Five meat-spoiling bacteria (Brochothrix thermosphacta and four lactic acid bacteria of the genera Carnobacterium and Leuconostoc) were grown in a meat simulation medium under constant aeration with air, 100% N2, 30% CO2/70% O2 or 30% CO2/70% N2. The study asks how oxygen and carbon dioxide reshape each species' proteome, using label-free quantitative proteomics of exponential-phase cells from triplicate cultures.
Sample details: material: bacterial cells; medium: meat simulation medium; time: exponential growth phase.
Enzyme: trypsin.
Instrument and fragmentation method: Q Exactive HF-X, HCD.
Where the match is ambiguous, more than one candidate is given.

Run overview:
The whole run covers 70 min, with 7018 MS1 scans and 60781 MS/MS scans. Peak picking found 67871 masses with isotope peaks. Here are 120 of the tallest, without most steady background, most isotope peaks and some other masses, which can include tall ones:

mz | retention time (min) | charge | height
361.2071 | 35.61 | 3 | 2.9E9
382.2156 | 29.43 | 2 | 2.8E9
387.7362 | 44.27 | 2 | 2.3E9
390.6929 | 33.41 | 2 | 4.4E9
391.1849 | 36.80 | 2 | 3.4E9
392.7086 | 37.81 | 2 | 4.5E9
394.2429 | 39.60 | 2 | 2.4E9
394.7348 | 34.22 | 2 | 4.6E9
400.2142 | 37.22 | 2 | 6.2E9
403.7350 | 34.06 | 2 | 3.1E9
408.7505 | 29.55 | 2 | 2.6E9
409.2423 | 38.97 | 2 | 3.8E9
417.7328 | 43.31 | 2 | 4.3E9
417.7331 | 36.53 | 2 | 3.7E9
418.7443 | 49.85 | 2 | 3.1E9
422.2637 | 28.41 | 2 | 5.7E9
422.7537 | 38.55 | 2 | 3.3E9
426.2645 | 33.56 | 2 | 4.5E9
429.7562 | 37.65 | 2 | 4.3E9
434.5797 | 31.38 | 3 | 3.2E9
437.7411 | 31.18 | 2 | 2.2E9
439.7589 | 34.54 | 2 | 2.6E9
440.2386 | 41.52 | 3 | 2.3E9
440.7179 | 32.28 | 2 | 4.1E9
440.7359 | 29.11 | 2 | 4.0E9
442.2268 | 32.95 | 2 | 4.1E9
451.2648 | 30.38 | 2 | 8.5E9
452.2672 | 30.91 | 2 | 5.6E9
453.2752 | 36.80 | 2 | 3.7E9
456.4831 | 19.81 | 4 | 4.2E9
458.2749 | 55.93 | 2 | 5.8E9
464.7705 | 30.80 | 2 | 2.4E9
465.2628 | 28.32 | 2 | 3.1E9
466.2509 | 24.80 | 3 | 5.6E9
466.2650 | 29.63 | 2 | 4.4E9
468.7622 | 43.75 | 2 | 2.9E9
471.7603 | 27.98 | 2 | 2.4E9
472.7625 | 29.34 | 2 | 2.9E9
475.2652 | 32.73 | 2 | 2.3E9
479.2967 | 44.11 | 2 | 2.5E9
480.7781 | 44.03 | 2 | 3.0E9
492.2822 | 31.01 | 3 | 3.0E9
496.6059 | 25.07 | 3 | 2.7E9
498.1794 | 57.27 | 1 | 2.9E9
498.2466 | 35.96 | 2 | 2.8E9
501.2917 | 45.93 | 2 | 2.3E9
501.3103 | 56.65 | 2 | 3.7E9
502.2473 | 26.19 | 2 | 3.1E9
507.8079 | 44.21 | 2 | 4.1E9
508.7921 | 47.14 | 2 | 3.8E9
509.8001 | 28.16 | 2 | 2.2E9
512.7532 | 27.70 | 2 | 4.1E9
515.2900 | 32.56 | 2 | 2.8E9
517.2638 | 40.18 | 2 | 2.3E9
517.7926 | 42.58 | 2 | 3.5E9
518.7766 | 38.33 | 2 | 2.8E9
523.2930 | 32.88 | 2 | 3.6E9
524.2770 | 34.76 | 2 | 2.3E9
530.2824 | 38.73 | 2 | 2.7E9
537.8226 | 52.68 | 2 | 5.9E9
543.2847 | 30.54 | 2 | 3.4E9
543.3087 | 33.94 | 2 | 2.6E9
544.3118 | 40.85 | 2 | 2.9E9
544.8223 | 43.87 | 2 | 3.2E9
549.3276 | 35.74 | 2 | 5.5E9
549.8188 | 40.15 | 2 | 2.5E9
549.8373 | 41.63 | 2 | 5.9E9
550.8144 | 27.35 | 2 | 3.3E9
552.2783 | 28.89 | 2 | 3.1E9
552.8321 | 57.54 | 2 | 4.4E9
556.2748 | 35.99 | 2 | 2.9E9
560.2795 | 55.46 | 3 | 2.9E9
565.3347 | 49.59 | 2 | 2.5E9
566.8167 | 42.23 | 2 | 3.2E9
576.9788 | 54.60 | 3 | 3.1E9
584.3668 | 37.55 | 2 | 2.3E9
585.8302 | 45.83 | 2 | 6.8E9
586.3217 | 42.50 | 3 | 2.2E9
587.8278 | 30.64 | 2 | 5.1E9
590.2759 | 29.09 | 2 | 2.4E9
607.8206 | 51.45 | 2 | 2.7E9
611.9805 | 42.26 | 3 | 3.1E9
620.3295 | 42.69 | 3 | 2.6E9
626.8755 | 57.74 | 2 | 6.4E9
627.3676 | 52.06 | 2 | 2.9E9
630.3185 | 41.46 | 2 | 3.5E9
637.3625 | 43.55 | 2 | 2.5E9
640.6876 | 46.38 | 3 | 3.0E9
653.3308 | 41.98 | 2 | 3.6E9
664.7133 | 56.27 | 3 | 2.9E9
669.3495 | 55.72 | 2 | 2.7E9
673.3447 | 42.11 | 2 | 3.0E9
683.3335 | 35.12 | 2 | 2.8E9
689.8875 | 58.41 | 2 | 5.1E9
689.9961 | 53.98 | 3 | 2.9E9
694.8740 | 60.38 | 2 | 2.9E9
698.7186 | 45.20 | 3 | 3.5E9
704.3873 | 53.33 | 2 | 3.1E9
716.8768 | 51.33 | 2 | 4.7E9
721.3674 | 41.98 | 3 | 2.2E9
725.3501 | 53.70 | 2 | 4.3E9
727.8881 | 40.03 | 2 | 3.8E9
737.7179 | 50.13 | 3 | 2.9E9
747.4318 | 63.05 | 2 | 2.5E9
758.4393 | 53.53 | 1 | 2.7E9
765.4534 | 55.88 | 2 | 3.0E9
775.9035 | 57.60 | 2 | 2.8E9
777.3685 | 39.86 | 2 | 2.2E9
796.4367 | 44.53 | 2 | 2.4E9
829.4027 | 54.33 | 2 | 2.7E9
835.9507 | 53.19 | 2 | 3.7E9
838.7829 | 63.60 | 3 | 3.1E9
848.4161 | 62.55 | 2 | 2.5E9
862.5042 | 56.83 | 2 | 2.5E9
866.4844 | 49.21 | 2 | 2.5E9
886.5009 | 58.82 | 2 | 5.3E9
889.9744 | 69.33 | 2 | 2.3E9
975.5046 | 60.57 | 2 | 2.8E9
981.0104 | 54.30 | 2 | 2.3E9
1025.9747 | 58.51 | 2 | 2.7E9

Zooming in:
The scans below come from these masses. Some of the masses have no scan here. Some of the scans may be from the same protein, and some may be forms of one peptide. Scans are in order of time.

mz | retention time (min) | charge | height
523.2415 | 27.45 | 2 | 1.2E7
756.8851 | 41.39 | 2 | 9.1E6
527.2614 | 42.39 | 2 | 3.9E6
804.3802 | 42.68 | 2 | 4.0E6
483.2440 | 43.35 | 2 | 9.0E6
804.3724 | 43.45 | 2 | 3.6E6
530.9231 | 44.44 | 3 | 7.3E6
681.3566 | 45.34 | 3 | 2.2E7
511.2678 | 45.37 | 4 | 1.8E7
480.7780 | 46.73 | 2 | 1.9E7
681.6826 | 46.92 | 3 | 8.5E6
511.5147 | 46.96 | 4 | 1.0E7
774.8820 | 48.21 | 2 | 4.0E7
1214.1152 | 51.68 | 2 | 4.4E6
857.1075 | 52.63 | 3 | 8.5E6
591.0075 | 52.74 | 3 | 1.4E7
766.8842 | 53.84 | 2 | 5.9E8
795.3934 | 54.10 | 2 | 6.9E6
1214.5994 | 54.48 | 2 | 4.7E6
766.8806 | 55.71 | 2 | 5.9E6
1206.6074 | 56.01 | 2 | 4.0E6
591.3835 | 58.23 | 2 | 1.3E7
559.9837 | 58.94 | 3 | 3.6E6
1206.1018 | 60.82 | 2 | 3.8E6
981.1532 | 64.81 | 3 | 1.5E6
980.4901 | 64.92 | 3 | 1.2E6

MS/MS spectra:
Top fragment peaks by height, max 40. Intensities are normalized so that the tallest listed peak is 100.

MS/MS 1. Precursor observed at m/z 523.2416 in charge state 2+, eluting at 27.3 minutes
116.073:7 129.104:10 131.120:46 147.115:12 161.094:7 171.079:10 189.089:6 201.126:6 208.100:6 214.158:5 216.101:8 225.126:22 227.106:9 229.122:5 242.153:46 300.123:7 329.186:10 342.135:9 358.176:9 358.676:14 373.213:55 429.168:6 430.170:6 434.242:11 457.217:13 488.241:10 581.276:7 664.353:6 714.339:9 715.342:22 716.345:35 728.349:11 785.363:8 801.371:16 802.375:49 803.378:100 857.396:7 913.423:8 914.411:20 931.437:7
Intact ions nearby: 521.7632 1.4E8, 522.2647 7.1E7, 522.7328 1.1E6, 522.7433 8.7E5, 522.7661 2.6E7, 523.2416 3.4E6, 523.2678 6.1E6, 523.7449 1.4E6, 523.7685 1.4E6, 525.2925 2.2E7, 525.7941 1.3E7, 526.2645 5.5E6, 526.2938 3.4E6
Ion assignments:
434.242,y4
581.276,y5
728.349,y6
857.396,y7
189.089,b2
664.353,y6-CH4SO
171.079,b2-H2O
300.123,b3-H2O
161.094,a2
Possible peptides: {"STEFM(ox)SATR": "strong, 90%"}
Source protein: Large ribosomal subunit assembly factor BipA (typA, A0AB35FWT7)

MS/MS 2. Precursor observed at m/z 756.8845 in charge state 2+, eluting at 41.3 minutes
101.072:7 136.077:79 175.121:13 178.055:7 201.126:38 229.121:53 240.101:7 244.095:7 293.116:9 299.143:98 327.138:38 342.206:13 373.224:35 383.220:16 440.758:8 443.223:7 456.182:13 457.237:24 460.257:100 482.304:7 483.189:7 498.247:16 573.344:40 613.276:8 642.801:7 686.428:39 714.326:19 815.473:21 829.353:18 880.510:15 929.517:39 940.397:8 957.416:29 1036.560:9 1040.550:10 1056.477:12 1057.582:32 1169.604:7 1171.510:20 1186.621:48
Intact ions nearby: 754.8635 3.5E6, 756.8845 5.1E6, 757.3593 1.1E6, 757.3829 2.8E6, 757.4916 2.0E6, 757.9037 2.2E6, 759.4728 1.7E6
Ion assignments:
175.121,y1
373.224,y3
460.257,y4
573.344,y5
686.428,y6
815.473,y7
929.517,y8
1057.582,y9
1186.621,y10
327.138,b2
456.182,b3
1040.550,y9-NH3
1169.604,y10-NH3
299.143,a2
201.126,int(IS)
244.095,int(NE)
293.116,int(YE)
101.072,immonium Q
136.077,immonium Y
Possible peptides: {"YYEQNELISPTR": "strong, 90%"}
Source protein: MerR family transcriptional regulator (KII88_01015, A0AB35FWP3)

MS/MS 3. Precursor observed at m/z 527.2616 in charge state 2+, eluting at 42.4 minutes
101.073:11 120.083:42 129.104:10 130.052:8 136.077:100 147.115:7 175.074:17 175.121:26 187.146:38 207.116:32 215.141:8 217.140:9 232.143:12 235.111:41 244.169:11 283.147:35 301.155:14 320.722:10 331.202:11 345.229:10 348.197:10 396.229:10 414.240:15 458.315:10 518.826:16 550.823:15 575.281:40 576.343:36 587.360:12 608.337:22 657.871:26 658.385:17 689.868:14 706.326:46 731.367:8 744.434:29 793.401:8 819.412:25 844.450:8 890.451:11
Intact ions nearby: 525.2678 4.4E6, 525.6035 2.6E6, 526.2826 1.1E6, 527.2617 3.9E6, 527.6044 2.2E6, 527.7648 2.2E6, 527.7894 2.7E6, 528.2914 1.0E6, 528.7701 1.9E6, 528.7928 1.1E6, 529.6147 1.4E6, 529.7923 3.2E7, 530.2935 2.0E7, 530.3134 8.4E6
Ion assignments:
175.121,y1
575.281,y5
706.326,y6
819.412,y7
890.451,y8
235.111,b2
348.197,b3
207.116,a2
136.077,immonium Y
Possible peptides: {"YAIMGVEDR": "very strong, 99%"}
Source protein: Large ribosomal subunit assembly factor BipA (typA, A0AB35FWT7)

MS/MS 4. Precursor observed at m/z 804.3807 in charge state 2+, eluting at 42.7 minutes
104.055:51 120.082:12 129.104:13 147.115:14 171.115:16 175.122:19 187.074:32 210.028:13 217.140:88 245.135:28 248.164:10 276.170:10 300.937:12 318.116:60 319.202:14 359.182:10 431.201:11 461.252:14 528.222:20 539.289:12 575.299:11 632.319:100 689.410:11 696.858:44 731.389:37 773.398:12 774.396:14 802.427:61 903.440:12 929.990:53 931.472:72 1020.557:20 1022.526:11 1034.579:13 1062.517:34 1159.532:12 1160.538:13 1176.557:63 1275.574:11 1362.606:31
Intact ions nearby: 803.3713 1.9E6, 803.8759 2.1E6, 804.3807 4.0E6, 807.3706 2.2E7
Ion assignments:
175.122,y1
276.170,y2
461.252,y4
575.299,y5
632.319,y6
731.389,y7
802.427,y8
931.472,y9
1062.517,y10
1176.557,y11
187.074,b2
318.116,b3
431.201,b4
1159.532,y11-NH3
528.222,b5-NH3
171.115,int(AV)
217.140,int(MI-CO)
245.135,int(MI)
359.182,int(MIN)
104.055,immonium M
1160.538,y11-NH3 isotope
Possible peptides: {"GEMINMEAVGNGQTR as its M+1 isotope": "very strong, 99%"}
Source protein: Large ribosomal subunit assembly factor BipA (typA, A0AB35FWT7)

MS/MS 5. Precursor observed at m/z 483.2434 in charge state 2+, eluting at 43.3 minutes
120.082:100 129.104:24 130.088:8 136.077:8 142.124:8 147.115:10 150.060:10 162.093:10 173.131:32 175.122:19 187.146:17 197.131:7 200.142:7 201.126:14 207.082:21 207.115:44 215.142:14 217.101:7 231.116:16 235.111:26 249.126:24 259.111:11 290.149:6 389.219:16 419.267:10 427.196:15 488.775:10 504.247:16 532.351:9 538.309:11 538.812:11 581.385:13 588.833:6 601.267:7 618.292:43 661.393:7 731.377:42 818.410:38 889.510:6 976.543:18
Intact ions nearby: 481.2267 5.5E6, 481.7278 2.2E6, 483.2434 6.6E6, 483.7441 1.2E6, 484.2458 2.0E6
Ion assignments:
175.122,y1
290.149,y2
389.219,y3
504.247,y4
618.292,y5
731.377,y6
818.410,y7
235.111,b2
601.267,y5-NH3
217.101,b2-H2O
207.115,a2
173.131,int(SL-CO)
201.126,int(SL)
120.082,immonium F
Possible peptides: {"FSLNDVDR": "very strong, 99%"}
Source protein: MerR family transcriptional regulator (KII88_01015, A0AB35FWP3)

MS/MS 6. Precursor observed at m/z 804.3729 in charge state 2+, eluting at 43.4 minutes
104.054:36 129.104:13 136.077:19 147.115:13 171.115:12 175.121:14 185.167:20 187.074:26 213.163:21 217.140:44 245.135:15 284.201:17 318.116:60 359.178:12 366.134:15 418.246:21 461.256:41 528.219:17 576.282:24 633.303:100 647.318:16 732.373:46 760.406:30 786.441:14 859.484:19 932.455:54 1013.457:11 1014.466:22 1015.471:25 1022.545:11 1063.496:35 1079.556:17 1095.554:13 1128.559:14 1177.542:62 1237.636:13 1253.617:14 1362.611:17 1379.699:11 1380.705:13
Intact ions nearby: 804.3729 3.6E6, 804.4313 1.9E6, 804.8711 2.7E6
Ion assignments:
175.121,y1
461.256,y4
576.282,y5
633.303,y6
732.373,y7
932.455,y9
1063.496,y10
1177.542,y11
187.074,b2
318.116,b3
528.219,b5-NH3
171.115,int(AV)
217.140,int(MI-CO)
245.135,int(MI)
359.178,int(MIN)
104.054,immonium M
Possible peptides: {"GEMINMEAVGN(deam)GQTR": "very strong, 99%"}
Source protein: Large ribosomal subunit assembly factor BipA (typA, A0AB35FWT7)

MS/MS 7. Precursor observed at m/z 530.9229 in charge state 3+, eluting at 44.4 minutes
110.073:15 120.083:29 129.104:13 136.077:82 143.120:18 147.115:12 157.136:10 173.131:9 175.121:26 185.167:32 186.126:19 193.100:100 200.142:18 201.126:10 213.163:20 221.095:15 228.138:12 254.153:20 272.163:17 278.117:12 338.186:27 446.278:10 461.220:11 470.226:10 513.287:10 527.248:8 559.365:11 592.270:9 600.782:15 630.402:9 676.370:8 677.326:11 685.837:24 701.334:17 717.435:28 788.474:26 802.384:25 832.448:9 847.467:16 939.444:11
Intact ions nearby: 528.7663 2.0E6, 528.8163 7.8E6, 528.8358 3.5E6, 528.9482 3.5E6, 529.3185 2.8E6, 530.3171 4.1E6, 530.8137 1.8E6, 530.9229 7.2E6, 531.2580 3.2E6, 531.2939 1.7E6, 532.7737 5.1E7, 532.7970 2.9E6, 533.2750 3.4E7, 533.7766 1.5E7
Ion assignments:
175.121,y1
338.186,y2
701.334,y5
802.384,y6
939.444,y7
470.226,y7 2+
600.782,y9 2+
685.837,y11 2+
221.095,b2
278.117,b3
527.248,b9 2+
461.220,y7-H2O 2+
592.270,y9-NH3 2+
677.326,y11-NH3 2+
193.100,a2
110.073,immonium H
120.083,immonium F
136.077,immonium Y
Possible peptides: {"GYGIFNHTYAEYR": "very strong, 99%"}
Source protein: Large ribosomal subunit assembly factor BipA (typA, A0AB35FWT7)

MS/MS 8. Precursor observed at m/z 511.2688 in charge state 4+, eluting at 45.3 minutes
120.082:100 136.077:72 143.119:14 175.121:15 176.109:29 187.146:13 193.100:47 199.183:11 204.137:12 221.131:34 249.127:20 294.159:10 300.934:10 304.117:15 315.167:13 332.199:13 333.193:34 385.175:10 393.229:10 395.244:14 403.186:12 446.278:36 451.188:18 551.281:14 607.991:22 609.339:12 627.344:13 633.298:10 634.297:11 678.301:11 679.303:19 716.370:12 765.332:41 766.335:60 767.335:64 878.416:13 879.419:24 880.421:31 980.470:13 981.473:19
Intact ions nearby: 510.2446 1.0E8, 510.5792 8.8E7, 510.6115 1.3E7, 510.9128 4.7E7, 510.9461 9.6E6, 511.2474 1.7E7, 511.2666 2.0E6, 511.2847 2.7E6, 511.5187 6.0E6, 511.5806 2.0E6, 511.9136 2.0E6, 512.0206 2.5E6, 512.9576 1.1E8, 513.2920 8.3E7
Ion assignments:
175.121,y1
395.244,y6 2+
627.344,y10 2+
551.281,y13 3+
607.991,y15 3+
634.297,b6-H2O
193.100,a2
120.082,immonium F
136.077,immonium Y
Possible peptides: {"GYGIFNHTYAEYRPVVR": "strong, 90%"}
Source protein: Large ribosomal subunit assembly factor BipA (typA, A0AB35FWT7)

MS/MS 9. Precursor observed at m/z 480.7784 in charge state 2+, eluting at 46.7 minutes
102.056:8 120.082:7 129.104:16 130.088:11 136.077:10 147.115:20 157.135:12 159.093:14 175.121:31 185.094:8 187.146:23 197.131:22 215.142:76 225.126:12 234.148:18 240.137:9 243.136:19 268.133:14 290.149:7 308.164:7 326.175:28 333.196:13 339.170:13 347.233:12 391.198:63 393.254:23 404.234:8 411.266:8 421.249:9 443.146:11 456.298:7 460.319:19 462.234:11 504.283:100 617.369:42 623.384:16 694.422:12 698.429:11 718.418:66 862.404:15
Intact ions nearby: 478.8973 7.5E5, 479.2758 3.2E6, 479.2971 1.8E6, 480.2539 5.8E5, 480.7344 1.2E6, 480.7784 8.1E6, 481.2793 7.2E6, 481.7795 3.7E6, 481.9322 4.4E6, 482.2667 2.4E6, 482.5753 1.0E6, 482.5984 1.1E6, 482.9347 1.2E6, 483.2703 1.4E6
Ion assignments:
175.121,y1
290.149,y2
391.198,y3
504.283,y4
617.369,y5
718.418,y6
243.136,b2
225.126,b2-H2O
326.175,b3-H2O
102.056,a1
215.142,a2
Possible peptides: {"ELTLLTDR": "very strong, 99%"}
Source protein: MerR family transcriptional regulator (KII88_01015, A0AB35FWP3)

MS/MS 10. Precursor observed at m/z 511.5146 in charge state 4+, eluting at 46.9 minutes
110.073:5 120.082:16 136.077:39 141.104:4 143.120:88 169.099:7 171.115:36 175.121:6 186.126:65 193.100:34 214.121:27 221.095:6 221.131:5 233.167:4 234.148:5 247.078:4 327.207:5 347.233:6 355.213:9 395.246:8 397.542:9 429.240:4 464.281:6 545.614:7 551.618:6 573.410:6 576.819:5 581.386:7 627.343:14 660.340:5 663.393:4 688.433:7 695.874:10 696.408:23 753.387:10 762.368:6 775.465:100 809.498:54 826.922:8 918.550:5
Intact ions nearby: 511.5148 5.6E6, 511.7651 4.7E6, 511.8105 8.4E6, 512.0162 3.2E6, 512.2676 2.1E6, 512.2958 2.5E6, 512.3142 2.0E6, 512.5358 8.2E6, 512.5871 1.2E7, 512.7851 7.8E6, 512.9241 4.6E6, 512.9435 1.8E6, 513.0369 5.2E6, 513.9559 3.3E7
Relative to scan 8, the neutral mass is about 0.98 Da heavier. The peaks in common include scan 8's y1, y6 2+ and y10 2+. Moved by the same mass, divided by the ion's charge: that scan's y13 3+ to 551.618.
Ion assignments:
175.121,y1
395.246,y6 2+
576.819,y9 2+
627.343,y10 2+
695.874,y11 2+
753.387,y12 2+
826.922,y13 2+
551.618,y13 3+
221.095,b2
193.100,a2
110.073,immonium H
120.082,immonium F
136.077,immonium Y
Possible peptides: {"GYGIFN(deam)HTYAEYRPVVR": "very strong, 98%"}
Source protein: Large ribosomal subunit assembly factor BipA (typA, A0AB35FWT7)

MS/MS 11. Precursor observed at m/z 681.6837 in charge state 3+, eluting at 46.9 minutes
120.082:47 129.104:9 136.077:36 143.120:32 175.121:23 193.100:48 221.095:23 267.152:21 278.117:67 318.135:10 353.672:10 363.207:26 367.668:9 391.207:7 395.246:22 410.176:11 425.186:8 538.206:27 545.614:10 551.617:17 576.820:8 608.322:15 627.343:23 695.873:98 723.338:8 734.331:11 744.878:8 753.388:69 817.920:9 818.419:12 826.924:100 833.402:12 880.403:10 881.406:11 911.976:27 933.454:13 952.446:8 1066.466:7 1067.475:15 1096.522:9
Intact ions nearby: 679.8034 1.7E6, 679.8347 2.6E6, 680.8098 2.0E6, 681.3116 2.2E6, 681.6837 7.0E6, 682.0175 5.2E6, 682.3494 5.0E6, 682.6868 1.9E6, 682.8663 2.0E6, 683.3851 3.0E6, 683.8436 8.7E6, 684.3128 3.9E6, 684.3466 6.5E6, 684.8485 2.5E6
Same neutral mass as scan 10, in a different charge state and at about the same time. Recurring here: that scan's b2, y1, y6 2+, y9 2+, y10 2+, y11 2+, y12 2+ and y13 2+.
Ion assignments:
175.121,y1
395.246,y6 2+
576.820,y9 2+
627.343,y10 2+
695.873,y11 2+
753.388,y12 2+
826.924,y13 2+
911.976,y15 2+
608.322,y15 3+
221.095,b2
278.117,b3
391.207,b4
744.878,y12-NH3 2+
817.920,y13-H2O 2+
193.100,a2
363.207,a4
120.082,immonium F
136.077,immonium Y
818.419,y13-H2O 2+ isotope
Possible peptides: {"GYGIFN(deam)HTYAEYRPVVR": "very strong, 99%"}
Source protein: Large ribosomal subunit assembly factor BipA (typA, A0AB35FWT7)

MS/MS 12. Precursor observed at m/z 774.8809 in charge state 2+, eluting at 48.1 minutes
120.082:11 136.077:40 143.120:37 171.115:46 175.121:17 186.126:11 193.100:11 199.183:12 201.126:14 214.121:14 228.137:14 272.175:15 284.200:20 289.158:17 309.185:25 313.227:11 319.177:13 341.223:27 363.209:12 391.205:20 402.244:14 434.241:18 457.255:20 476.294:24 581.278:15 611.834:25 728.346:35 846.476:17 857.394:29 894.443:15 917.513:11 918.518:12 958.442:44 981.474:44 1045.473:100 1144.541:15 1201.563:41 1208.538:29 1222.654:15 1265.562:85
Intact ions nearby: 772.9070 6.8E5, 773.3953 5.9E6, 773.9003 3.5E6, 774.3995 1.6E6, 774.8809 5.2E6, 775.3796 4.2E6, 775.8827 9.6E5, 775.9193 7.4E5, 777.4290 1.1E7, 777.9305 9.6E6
Relative to scan 1, this peptide measures about 503.28 Da heavier. The peaks in common include that scan's y4, y5, y6 and y7.
Ion assignments:
175.121,y1
434.241,y4
581.278,y5
728.346,y6
857.394,y7
958.442,y8
1045.473,y9
1208.538,y10
1265.562,y11
171.115,b2
284.200,b3
341.223,b4
894.443,y8-CH4SO
981.474,y9-CH4SO
1144.541,y10-CH4SO
1201.563,y11-CH4SO
143.120,a2
313.227,a4
120.082,immonium F
136.077,immonium Y
Possible peptides: {"GLIGYSTEFM(ox)SATR": "very strong, 99%"}
Source protein: Large ribosomal subunit assembly factor BipA (typA, A0AB35FWT7)

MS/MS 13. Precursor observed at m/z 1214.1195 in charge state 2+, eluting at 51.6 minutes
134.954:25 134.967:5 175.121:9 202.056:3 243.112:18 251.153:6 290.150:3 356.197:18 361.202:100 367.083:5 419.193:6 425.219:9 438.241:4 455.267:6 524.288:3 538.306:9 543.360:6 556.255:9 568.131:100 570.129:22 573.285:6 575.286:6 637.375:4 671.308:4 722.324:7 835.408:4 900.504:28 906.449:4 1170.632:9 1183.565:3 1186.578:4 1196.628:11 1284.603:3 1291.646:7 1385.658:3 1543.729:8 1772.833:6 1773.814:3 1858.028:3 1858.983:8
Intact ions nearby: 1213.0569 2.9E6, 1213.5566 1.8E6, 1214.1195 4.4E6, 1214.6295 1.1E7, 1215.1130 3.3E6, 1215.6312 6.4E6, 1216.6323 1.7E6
Ion assignments:
175.121,y1
290.150,y2
419.193,y3
575.286,y5
722.324,y6
835.408,y7
906.449,y8
1183.565,y10
1284.603,y11
1385.658,y12
1543.729,y14
1772.833,y16
243.112,b3
356.197,b4
455.267,b5
438.241,b5-NH3
524.288,b6-H2O
637.375,b7-H2O
Possible peptides: {"NGALVSITQGTTTNYAIM(ox)GVEDR": "strong, 90%"}
Source protein: Large ribosomal subunit assembly factor BipA (typA, A0AB35FWT7)

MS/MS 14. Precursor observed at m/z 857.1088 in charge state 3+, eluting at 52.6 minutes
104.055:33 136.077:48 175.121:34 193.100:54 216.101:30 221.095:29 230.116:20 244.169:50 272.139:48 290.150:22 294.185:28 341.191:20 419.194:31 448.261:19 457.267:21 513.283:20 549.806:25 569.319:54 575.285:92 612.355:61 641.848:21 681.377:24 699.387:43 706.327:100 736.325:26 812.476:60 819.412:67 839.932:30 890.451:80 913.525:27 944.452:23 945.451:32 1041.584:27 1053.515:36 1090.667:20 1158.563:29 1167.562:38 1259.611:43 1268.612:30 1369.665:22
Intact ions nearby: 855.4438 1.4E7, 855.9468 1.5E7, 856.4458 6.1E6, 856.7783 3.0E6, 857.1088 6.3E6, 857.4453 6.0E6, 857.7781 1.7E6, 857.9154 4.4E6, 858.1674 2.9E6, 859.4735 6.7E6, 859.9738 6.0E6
Ion assignments:
175.121,y1
290.150,y2
419.194,y3
575.285,y5
706.327,y6
819.412,y7
890.451,y8
1053.515,y9
1167.562,y10
1268.612,y11
1369.665,y12
272.139,b2
513.283,b5
612.355,b6
699.387,b7
812.476,b8
913.525,b9
457.267,b9 2+
1041.584,b10
549.806,b11 2+
839.932,b16 2+
681.377,b7-H2O
341.191,b7-H2O 2+
448.261,b9-H2O 2+
641.848,b13-H2O 2+
216.101,int(TN)
230.116,int(TQ)
104.055,immonium M
136.077,immonium Y
Possible peptides: {"RN(deam)GALVSITQGTTTNYAIMGVEDR as its M+1 isotope": "strong, 90%"}
Source protein: Large ribosomal subunit assembly factor BipA (typA, A0AB35FWT7)

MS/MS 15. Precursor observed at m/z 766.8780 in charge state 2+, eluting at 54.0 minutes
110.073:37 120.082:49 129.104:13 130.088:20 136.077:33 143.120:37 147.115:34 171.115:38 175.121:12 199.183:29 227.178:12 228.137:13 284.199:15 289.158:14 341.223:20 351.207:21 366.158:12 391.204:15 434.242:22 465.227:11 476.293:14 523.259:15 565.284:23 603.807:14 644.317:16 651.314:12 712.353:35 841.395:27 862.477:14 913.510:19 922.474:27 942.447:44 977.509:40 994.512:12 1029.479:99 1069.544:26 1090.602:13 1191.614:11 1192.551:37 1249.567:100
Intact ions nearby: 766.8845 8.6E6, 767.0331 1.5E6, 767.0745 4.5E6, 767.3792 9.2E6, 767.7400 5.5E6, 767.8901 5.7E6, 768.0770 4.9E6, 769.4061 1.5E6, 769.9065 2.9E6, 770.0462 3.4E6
Relative to scan 12, the neutral mass is about 16.01 Da lighter. Shared peaks include that scan's b2, b3, b4, y1 and y4. Shifted by that mass: scan 12's y5 to 565.284, y6 to 712.353, y7 to 841.395, y8 to 942.447, y9 to 1029.479.
Ion assignments:
175.121,y1
434.242,y4
565.284,y5
712.353,y6
841.395,y7
942.447,y8
1029.479,y9
1192.551,y10
1249.567,y11
171.115,b2
284.199,b3
341.223,b4
143.120,a2
199.183,int(LI-CO)
227.178,int(LI)
120.082,immonium F
136.077,immonium Y
Possible peptides: {"GLIGYSTEFMSATR": "strong, 90%"}
Source protein: Large ribosomal subunit assembly factor BipA (typA, A0AB35FWT7)

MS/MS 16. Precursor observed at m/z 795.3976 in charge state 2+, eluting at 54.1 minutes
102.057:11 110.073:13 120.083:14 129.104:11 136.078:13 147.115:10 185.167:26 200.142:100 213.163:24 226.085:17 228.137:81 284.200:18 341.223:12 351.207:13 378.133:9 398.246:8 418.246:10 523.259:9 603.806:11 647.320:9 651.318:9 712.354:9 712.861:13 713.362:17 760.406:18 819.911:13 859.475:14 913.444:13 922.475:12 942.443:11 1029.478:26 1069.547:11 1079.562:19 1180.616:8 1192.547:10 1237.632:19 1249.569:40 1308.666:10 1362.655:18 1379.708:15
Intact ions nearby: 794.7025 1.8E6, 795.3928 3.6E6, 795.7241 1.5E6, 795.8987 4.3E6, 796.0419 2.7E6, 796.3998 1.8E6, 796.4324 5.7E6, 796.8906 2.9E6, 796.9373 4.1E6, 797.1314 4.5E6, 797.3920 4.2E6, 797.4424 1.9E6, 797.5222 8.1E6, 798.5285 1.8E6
Ion assignments:
712.354,y6
942.443,y8
1029.478,y9
1192.547,y10
1249.569,y11
1362.655,y12
228.137,b2
341.223,b3
398.246,b4
200.142,a2
284.200,int(LIG)
102.057,immonium E
120.083,immonium F
136.078,immonium Y
Possible peptides: {"(cam)-GLIGYSTEFMSATR": "very weak, 35%"}
Source protein: Large ribosomal subunit assembly factor BipA (typA, A0AB35FWT7), if the peptide is right

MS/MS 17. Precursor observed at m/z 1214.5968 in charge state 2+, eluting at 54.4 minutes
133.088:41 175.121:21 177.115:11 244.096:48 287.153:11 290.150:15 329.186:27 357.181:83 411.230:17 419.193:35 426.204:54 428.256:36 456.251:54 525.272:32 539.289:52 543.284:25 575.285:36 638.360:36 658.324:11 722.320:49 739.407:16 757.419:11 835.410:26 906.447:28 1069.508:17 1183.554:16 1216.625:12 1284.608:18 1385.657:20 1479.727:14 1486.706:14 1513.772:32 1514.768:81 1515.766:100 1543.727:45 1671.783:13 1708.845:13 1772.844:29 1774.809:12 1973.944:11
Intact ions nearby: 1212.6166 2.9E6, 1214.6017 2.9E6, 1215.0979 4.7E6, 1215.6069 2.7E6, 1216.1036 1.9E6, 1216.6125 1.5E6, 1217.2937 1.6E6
Against scan 13, this peptide measures about 0.95 Da heavier. The peaks in common include that scan's y6, y7, y8, y10, y11, y12, y14 and y16.
Ion assignments:
175.121,y1
290.150,y2
419.193,y3
575.285,y5
722.320,y6
835.410,y7
906.447,y8
1069.508,y9
1183.554,y10
1284.608,y11
1385.657,y12
1486.706,y13
1543.727,y14
1671.783,y15
1772.844,y16
244.096,b3
357.181,b4
456.251,b5
543.284,b6
757.419,b8
658.324,y6-CH4SO
1479.727,y14-CH4SO
1708.845,y16-CH4SO
525.272,b6-H2O
638.360,b7-H2O
739.407,b8-H2O
329.186,a4
428.256,a5
Possible peptides: {"N(deam)GALVSITQGTTTNYAIM(ox)GVEDR": "very strong, 98%"}
Source protein: Large ribosomal subunit assembly factor BipA (typA, A0AB35FWT7)

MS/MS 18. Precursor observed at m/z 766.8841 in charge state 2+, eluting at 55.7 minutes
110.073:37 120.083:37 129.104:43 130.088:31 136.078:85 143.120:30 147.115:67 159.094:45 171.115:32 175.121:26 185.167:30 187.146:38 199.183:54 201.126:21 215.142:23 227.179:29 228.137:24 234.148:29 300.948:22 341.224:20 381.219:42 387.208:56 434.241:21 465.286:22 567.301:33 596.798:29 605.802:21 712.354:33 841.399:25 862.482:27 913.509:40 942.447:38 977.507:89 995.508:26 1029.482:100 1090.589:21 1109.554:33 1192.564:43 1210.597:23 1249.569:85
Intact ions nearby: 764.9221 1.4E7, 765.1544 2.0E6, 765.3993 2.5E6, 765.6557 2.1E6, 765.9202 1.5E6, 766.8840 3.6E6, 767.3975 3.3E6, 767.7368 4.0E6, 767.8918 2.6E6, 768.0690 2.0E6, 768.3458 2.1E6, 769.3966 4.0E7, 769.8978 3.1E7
Same precursor as scan 15, but 2 min later. Shared peaks include scan 15's b4, y1, y4, y6, y7, y8, y9 and y11.
Ion assignments:
175.121,y1
434.241,y4
712.354,y6
841.399,y7
942.447,y8
1029.482,y9
1249.569,y11
171.115,b2
341.224,b4
143.120,a2
120.083,immonium F
136.078,immonium Y
Possible peptides: {"GLIGYSTEFMSATR": "very strong, 99%"}
Source protein: Large ribosomal subunit assembly factor BipA (typA, A0AB35FWT7)

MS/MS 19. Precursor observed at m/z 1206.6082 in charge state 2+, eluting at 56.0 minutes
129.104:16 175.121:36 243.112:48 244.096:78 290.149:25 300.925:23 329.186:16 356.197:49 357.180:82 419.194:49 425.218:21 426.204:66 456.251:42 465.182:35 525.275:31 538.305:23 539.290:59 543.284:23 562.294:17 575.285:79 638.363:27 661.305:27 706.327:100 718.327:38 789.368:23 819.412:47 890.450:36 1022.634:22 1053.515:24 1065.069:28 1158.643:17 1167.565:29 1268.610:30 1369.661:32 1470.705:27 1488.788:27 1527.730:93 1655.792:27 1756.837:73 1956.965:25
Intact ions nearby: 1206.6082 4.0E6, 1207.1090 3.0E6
Against scan 17, the neutral mass is about 15.98 Da lighter. Recurring here: that scan's b3, b4, b5, b6, y1, y2, y3 and y5. Shifted by that mass: scan 17's y6 to 706.327, y8 to 890.450, y9 to 1053.515, y10 to 1167.565, y11 to 1268.610.
Ion assignments:
175.121,y1
290.149,y2
419.194,y3
575.285,y5
706.327,y6
819.412,y7
890.450,y8
1053.515,y9
1167.565,y10
1268.610,y11
1369.661,y12
1470.705,y13
1527.730,y14
1655.792,y15
1756.837,y16
1956.965,y18
244.096,b3
357.180,b4
456.251,b5
543.284,b6
525.275,b6-H2O
638.363,b7-H2O
329.186,a4
Possible peptides: {"N(deam)GALVSITQGTTTNYAIMGVEDR": "strong, 95%"}
Source protein: Large ribosomal subunit assembly factor BipA (typA, A0AB35FWT7)

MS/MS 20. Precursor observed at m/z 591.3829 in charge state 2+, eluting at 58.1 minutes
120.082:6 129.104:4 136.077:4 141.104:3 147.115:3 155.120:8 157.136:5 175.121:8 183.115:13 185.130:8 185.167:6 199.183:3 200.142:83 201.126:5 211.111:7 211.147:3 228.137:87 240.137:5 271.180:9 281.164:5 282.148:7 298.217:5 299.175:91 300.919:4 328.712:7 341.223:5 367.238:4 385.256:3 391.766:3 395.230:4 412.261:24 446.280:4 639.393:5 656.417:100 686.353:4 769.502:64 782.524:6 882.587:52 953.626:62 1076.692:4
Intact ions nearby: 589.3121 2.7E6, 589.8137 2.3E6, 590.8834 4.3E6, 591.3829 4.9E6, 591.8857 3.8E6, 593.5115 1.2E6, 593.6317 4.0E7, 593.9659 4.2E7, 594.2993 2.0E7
Ion assignments:
175.121,y1
446.280,y4
656.417,y6
328.712,y6 2+
769.502,y7
385.256,y7 2+
882.587,y8
953.626,y9
228.137,b2
299.175,b3
412.261,b4
639.393,y6-NH3
211.111,b2-NH3
281.164,b3-H2O
282.148,b3-NH3
395.230,b4-NH3
200.142,a2
271.180,a3
157.136,int(LA-CO)
185.130,int(LA)
211.147,int(LP)
298.217,int(LAI)
Possible peptides: {"NLAILPIGTIR as its M+1 isotope": "very strong, 99%"}
Source protein: MerR family transcriptional regulator (KII88_01015, A0AB35FWP3)

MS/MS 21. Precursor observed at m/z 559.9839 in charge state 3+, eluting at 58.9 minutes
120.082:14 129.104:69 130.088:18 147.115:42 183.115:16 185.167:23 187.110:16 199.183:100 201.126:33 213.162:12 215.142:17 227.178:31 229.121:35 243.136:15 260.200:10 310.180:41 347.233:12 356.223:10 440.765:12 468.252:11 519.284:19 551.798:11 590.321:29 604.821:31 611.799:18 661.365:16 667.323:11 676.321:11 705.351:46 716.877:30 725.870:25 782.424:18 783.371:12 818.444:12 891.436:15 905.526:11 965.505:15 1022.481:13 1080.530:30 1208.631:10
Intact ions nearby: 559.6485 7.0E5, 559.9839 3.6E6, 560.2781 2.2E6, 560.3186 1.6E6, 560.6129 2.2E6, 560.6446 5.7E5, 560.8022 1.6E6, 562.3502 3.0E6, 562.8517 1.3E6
Ion assignments:
147.115,y1
260.200,y2
347.233,y3
519.284,y5
590.321,y6
705.351,y7
965.505,y9
1080.530,y10
1208.631,y11
604.821,y11 2+
661.365,y12 2+
782.424,y14 2+
227.178,b2
356.223,b3
129.104,y1-H2O
130.088,y1-NH3
716.877,y13-H2O 2+
199.183,a2
183.115,int(SI-H2O)
201.126,int(SI)
215.142,int(LE-CO)
229.121,int(LD)
243.136,int(LE)
120.082,immonium F
Possible peptides: {"LLEIKDFLDAGDSIK as its M+1 isotope": "very strong, 99%"}
Source protein: MerR family transcriptional regulator (KII88_01015, A0AB35FWP3)

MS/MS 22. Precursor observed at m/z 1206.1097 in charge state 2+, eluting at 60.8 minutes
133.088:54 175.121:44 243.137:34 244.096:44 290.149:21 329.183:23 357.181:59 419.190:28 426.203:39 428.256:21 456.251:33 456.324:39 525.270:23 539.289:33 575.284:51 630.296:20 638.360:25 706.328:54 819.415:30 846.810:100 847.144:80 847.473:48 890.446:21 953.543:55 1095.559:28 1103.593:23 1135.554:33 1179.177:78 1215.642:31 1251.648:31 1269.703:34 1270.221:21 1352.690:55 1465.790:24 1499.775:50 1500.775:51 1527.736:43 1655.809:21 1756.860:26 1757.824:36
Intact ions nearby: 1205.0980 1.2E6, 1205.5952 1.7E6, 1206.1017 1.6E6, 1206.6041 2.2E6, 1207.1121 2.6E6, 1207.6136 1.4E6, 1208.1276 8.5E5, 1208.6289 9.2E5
Relative to scan 19, the neutral mass is about 1.00 Da lighter. Shared peaks include scan 19's y3, y5, y6, y7, y8, y14, y15 and y16.
Ion assignments:
175.121,y1
290.149,y2
419.190,y3
575.284,y5
706.328,y6
819.415,y7
890.446,y8
1527.736,y14
1655.809,y15
1756.860,y16
525.270,b6-NH3
638.360,b7-NH3
Possible peptides: {"NGALVSITQGTTTNYAIMGVEDR": "strong, 90%"}
Source protein: Large ribosomal subunit assembly factor BipA (typA, A0AB35FWT7)

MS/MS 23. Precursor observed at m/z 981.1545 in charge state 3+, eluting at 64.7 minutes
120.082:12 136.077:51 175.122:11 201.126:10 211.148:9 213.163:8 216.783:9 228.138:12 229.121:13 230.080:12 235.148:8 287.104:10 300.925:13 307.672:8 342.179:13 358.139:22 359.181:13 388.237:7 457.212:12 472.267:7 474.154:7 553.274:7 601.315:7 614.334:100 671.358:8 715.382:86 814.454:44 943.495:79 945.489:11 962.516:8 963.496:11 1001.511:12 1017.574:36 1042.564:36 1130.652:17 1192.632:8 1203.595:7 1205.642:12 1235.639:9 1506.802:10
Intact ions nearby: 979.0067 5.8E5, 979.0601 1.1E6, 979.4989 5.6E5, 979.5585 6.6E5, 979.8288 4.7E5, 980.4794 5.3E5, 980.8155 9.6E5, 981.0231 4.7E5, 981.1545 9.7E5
Ion assignments:
175.122,y1
388.237,y3
614.334,y5
307.672,y5 2+
715.382,y6
814.454,y7
943.495,y8
1042.564,y9
1205.642,y10
359.181,b3
472.267,b4
601.315,b5
1001.511,b9
201.126,int(SL)
228.138,int(NL)
229.121,int(VE)
230.080,int(ND)
474.154,int(NDDE)
120.082,immonium F
136.077,immonium Y
Possible peptides: {"LMNLEASLEFLNDDEYVEVTPENVR as its M+2 isotope": "strong, 85%"}
Source protein: Large ribosomal subunit assembly factor BipA (typA, A0AB35FWT7)

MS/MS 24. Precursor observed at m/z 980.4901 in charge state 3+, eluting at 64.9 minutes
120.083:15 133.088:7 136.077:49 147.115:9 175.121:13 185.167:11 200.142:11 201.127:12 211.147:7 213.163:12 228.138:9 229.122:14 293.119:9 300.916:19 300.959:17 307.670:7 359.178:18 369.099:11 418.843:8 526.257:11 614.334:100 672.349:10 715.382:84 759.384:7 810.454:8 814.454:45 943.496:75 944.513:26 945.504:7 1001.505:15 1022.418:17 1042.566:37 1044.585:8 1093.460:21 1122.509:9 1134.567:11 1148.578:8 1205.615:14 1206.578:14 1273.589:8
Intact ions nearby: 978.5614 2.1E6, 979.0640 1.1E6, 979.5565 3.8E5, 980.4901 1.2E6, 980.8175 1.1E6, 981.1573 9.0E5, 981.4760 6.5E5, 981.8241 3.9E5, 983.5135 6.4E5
Ion assignments:
175.121,y1
614.334,y5
307.670,y5 2+
715.382,y6
814.454,y7
943.496,y8
1042.566,y9
359.178,b3
672.349,b6
759.384,b7
1001.505,b9
1148.578,b10
200.142,int(NL-CO)
201.127,int(SL)
228.138,int(NL)
229.122,int(VE)
293.119,int(EY)
120.083,immonium F
136.077,immonium Y
Possible peptides: {"LMNLEASLEFLNDDEYVEVTPENVR": "strong, 90%"}
Source protein: Large ribosomal subunit assembly factor BipA (typA, A0AB35FWT7)

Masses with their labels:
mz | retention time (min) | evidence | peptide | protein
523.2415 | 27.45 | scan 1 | STEFM(ox)SATR | typA
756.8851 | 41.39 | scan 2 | YYEQNELISPTR | MerR family transcriptional regulator (A0AB35FWP3)
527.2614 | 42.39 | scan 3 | YAIMGVEDR | typA
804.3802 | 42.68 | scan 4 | GEMINMEAVGNGQTR as its M+1 isotope | typA
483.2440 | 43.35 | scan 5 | FSLNDVDR | MerR family transcriptional regulator (A0AB35FWP3)
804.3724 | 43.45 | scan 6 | GEMINMEAVGN(deam)GQTR | typA
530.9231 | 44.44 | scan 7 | GYGIFNHTYAEYR | typA
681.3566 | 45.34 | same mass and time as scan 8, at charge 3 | GYGIFNHTYAEYRPVVR | typA
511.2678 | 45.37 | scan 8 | GYGIFNHTYAEYRPVVR | typA
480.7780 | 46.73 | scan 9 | ELTLLTDR | MerR family transcriptional regulator (A0AB35FWP3)
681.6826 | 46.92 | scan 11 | GYGIFN(deam)HTYAEYRPVVR | typA
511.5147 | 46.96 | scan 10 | GYGIFN(deam)HTYAEYRPVVR | typA
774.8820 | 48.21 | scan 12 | GLIGYSTEFM(ox)SATR | typA
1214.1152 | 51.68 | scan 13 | NGALVSITQGTTTNYAIM(ox)GVEDR | typA
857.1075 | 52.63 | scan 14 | RN(deam)GALVSITQGTTTNYAIMGVEDR as its M+1 isotope | typA
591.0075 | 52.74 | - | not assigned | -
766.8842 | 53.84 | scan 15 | GLIGYSTEFMSATR | typA
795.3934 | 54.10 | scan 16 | (cam)-GLIGYSTEFMSATR (only a guess) | typA, if the peptide is right
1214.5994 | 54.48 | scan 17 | N(deam)GALVSITQGTTTNYAIM(ox)GVEDR | typA
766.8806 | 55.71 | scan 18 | GLIGYSTEFMSATR | typA
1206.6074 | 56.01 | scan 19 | N(deam)GALVSITQGTTTNYAIMGVEDR | typA
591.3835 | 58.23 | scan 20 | NLAILPIGTIR as its M+1 isotope | MerR family transcriptional regulator (A0AB35FWP3)
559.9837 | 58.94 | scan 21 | LLEIKDFLDAGDSIK as its M+1 isotope | MerR family transcriptional regulator (A0AB35FWP3)
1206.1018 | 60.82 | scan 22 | NGALVSITQGTTTNYAIMGVEDR | typA
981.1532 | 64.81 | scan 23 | LMNLEASLEFLNDDEYVEVTPENVR as its M+2 isotope | typA
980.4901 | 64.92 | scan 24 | LMNLEASLEFLNDDEYVEVTPENVR | typA

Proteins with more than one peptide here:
- Scans 1, 3, 4, 6, 7, 8, 10, 11, 12, 13, 14, 15, 17, 18, 19, 22, 23 and 24: 9 peptides of Large ribosomal subunit assembly factor BipA (typA, A0AB35FWT7). These scans cover residues 428-442, 451-481, 488-511 and 566-590 of its 613 residues. Scan 16 may belong here too.
- Scans 2, 5, 9, 20 and 21: 5 peptides of MerR family transcriptional regulator (KII88_01015, A0AB35FWP3). These scans cover residues 9-27, 31-42 and 50-72 of its 111 residues.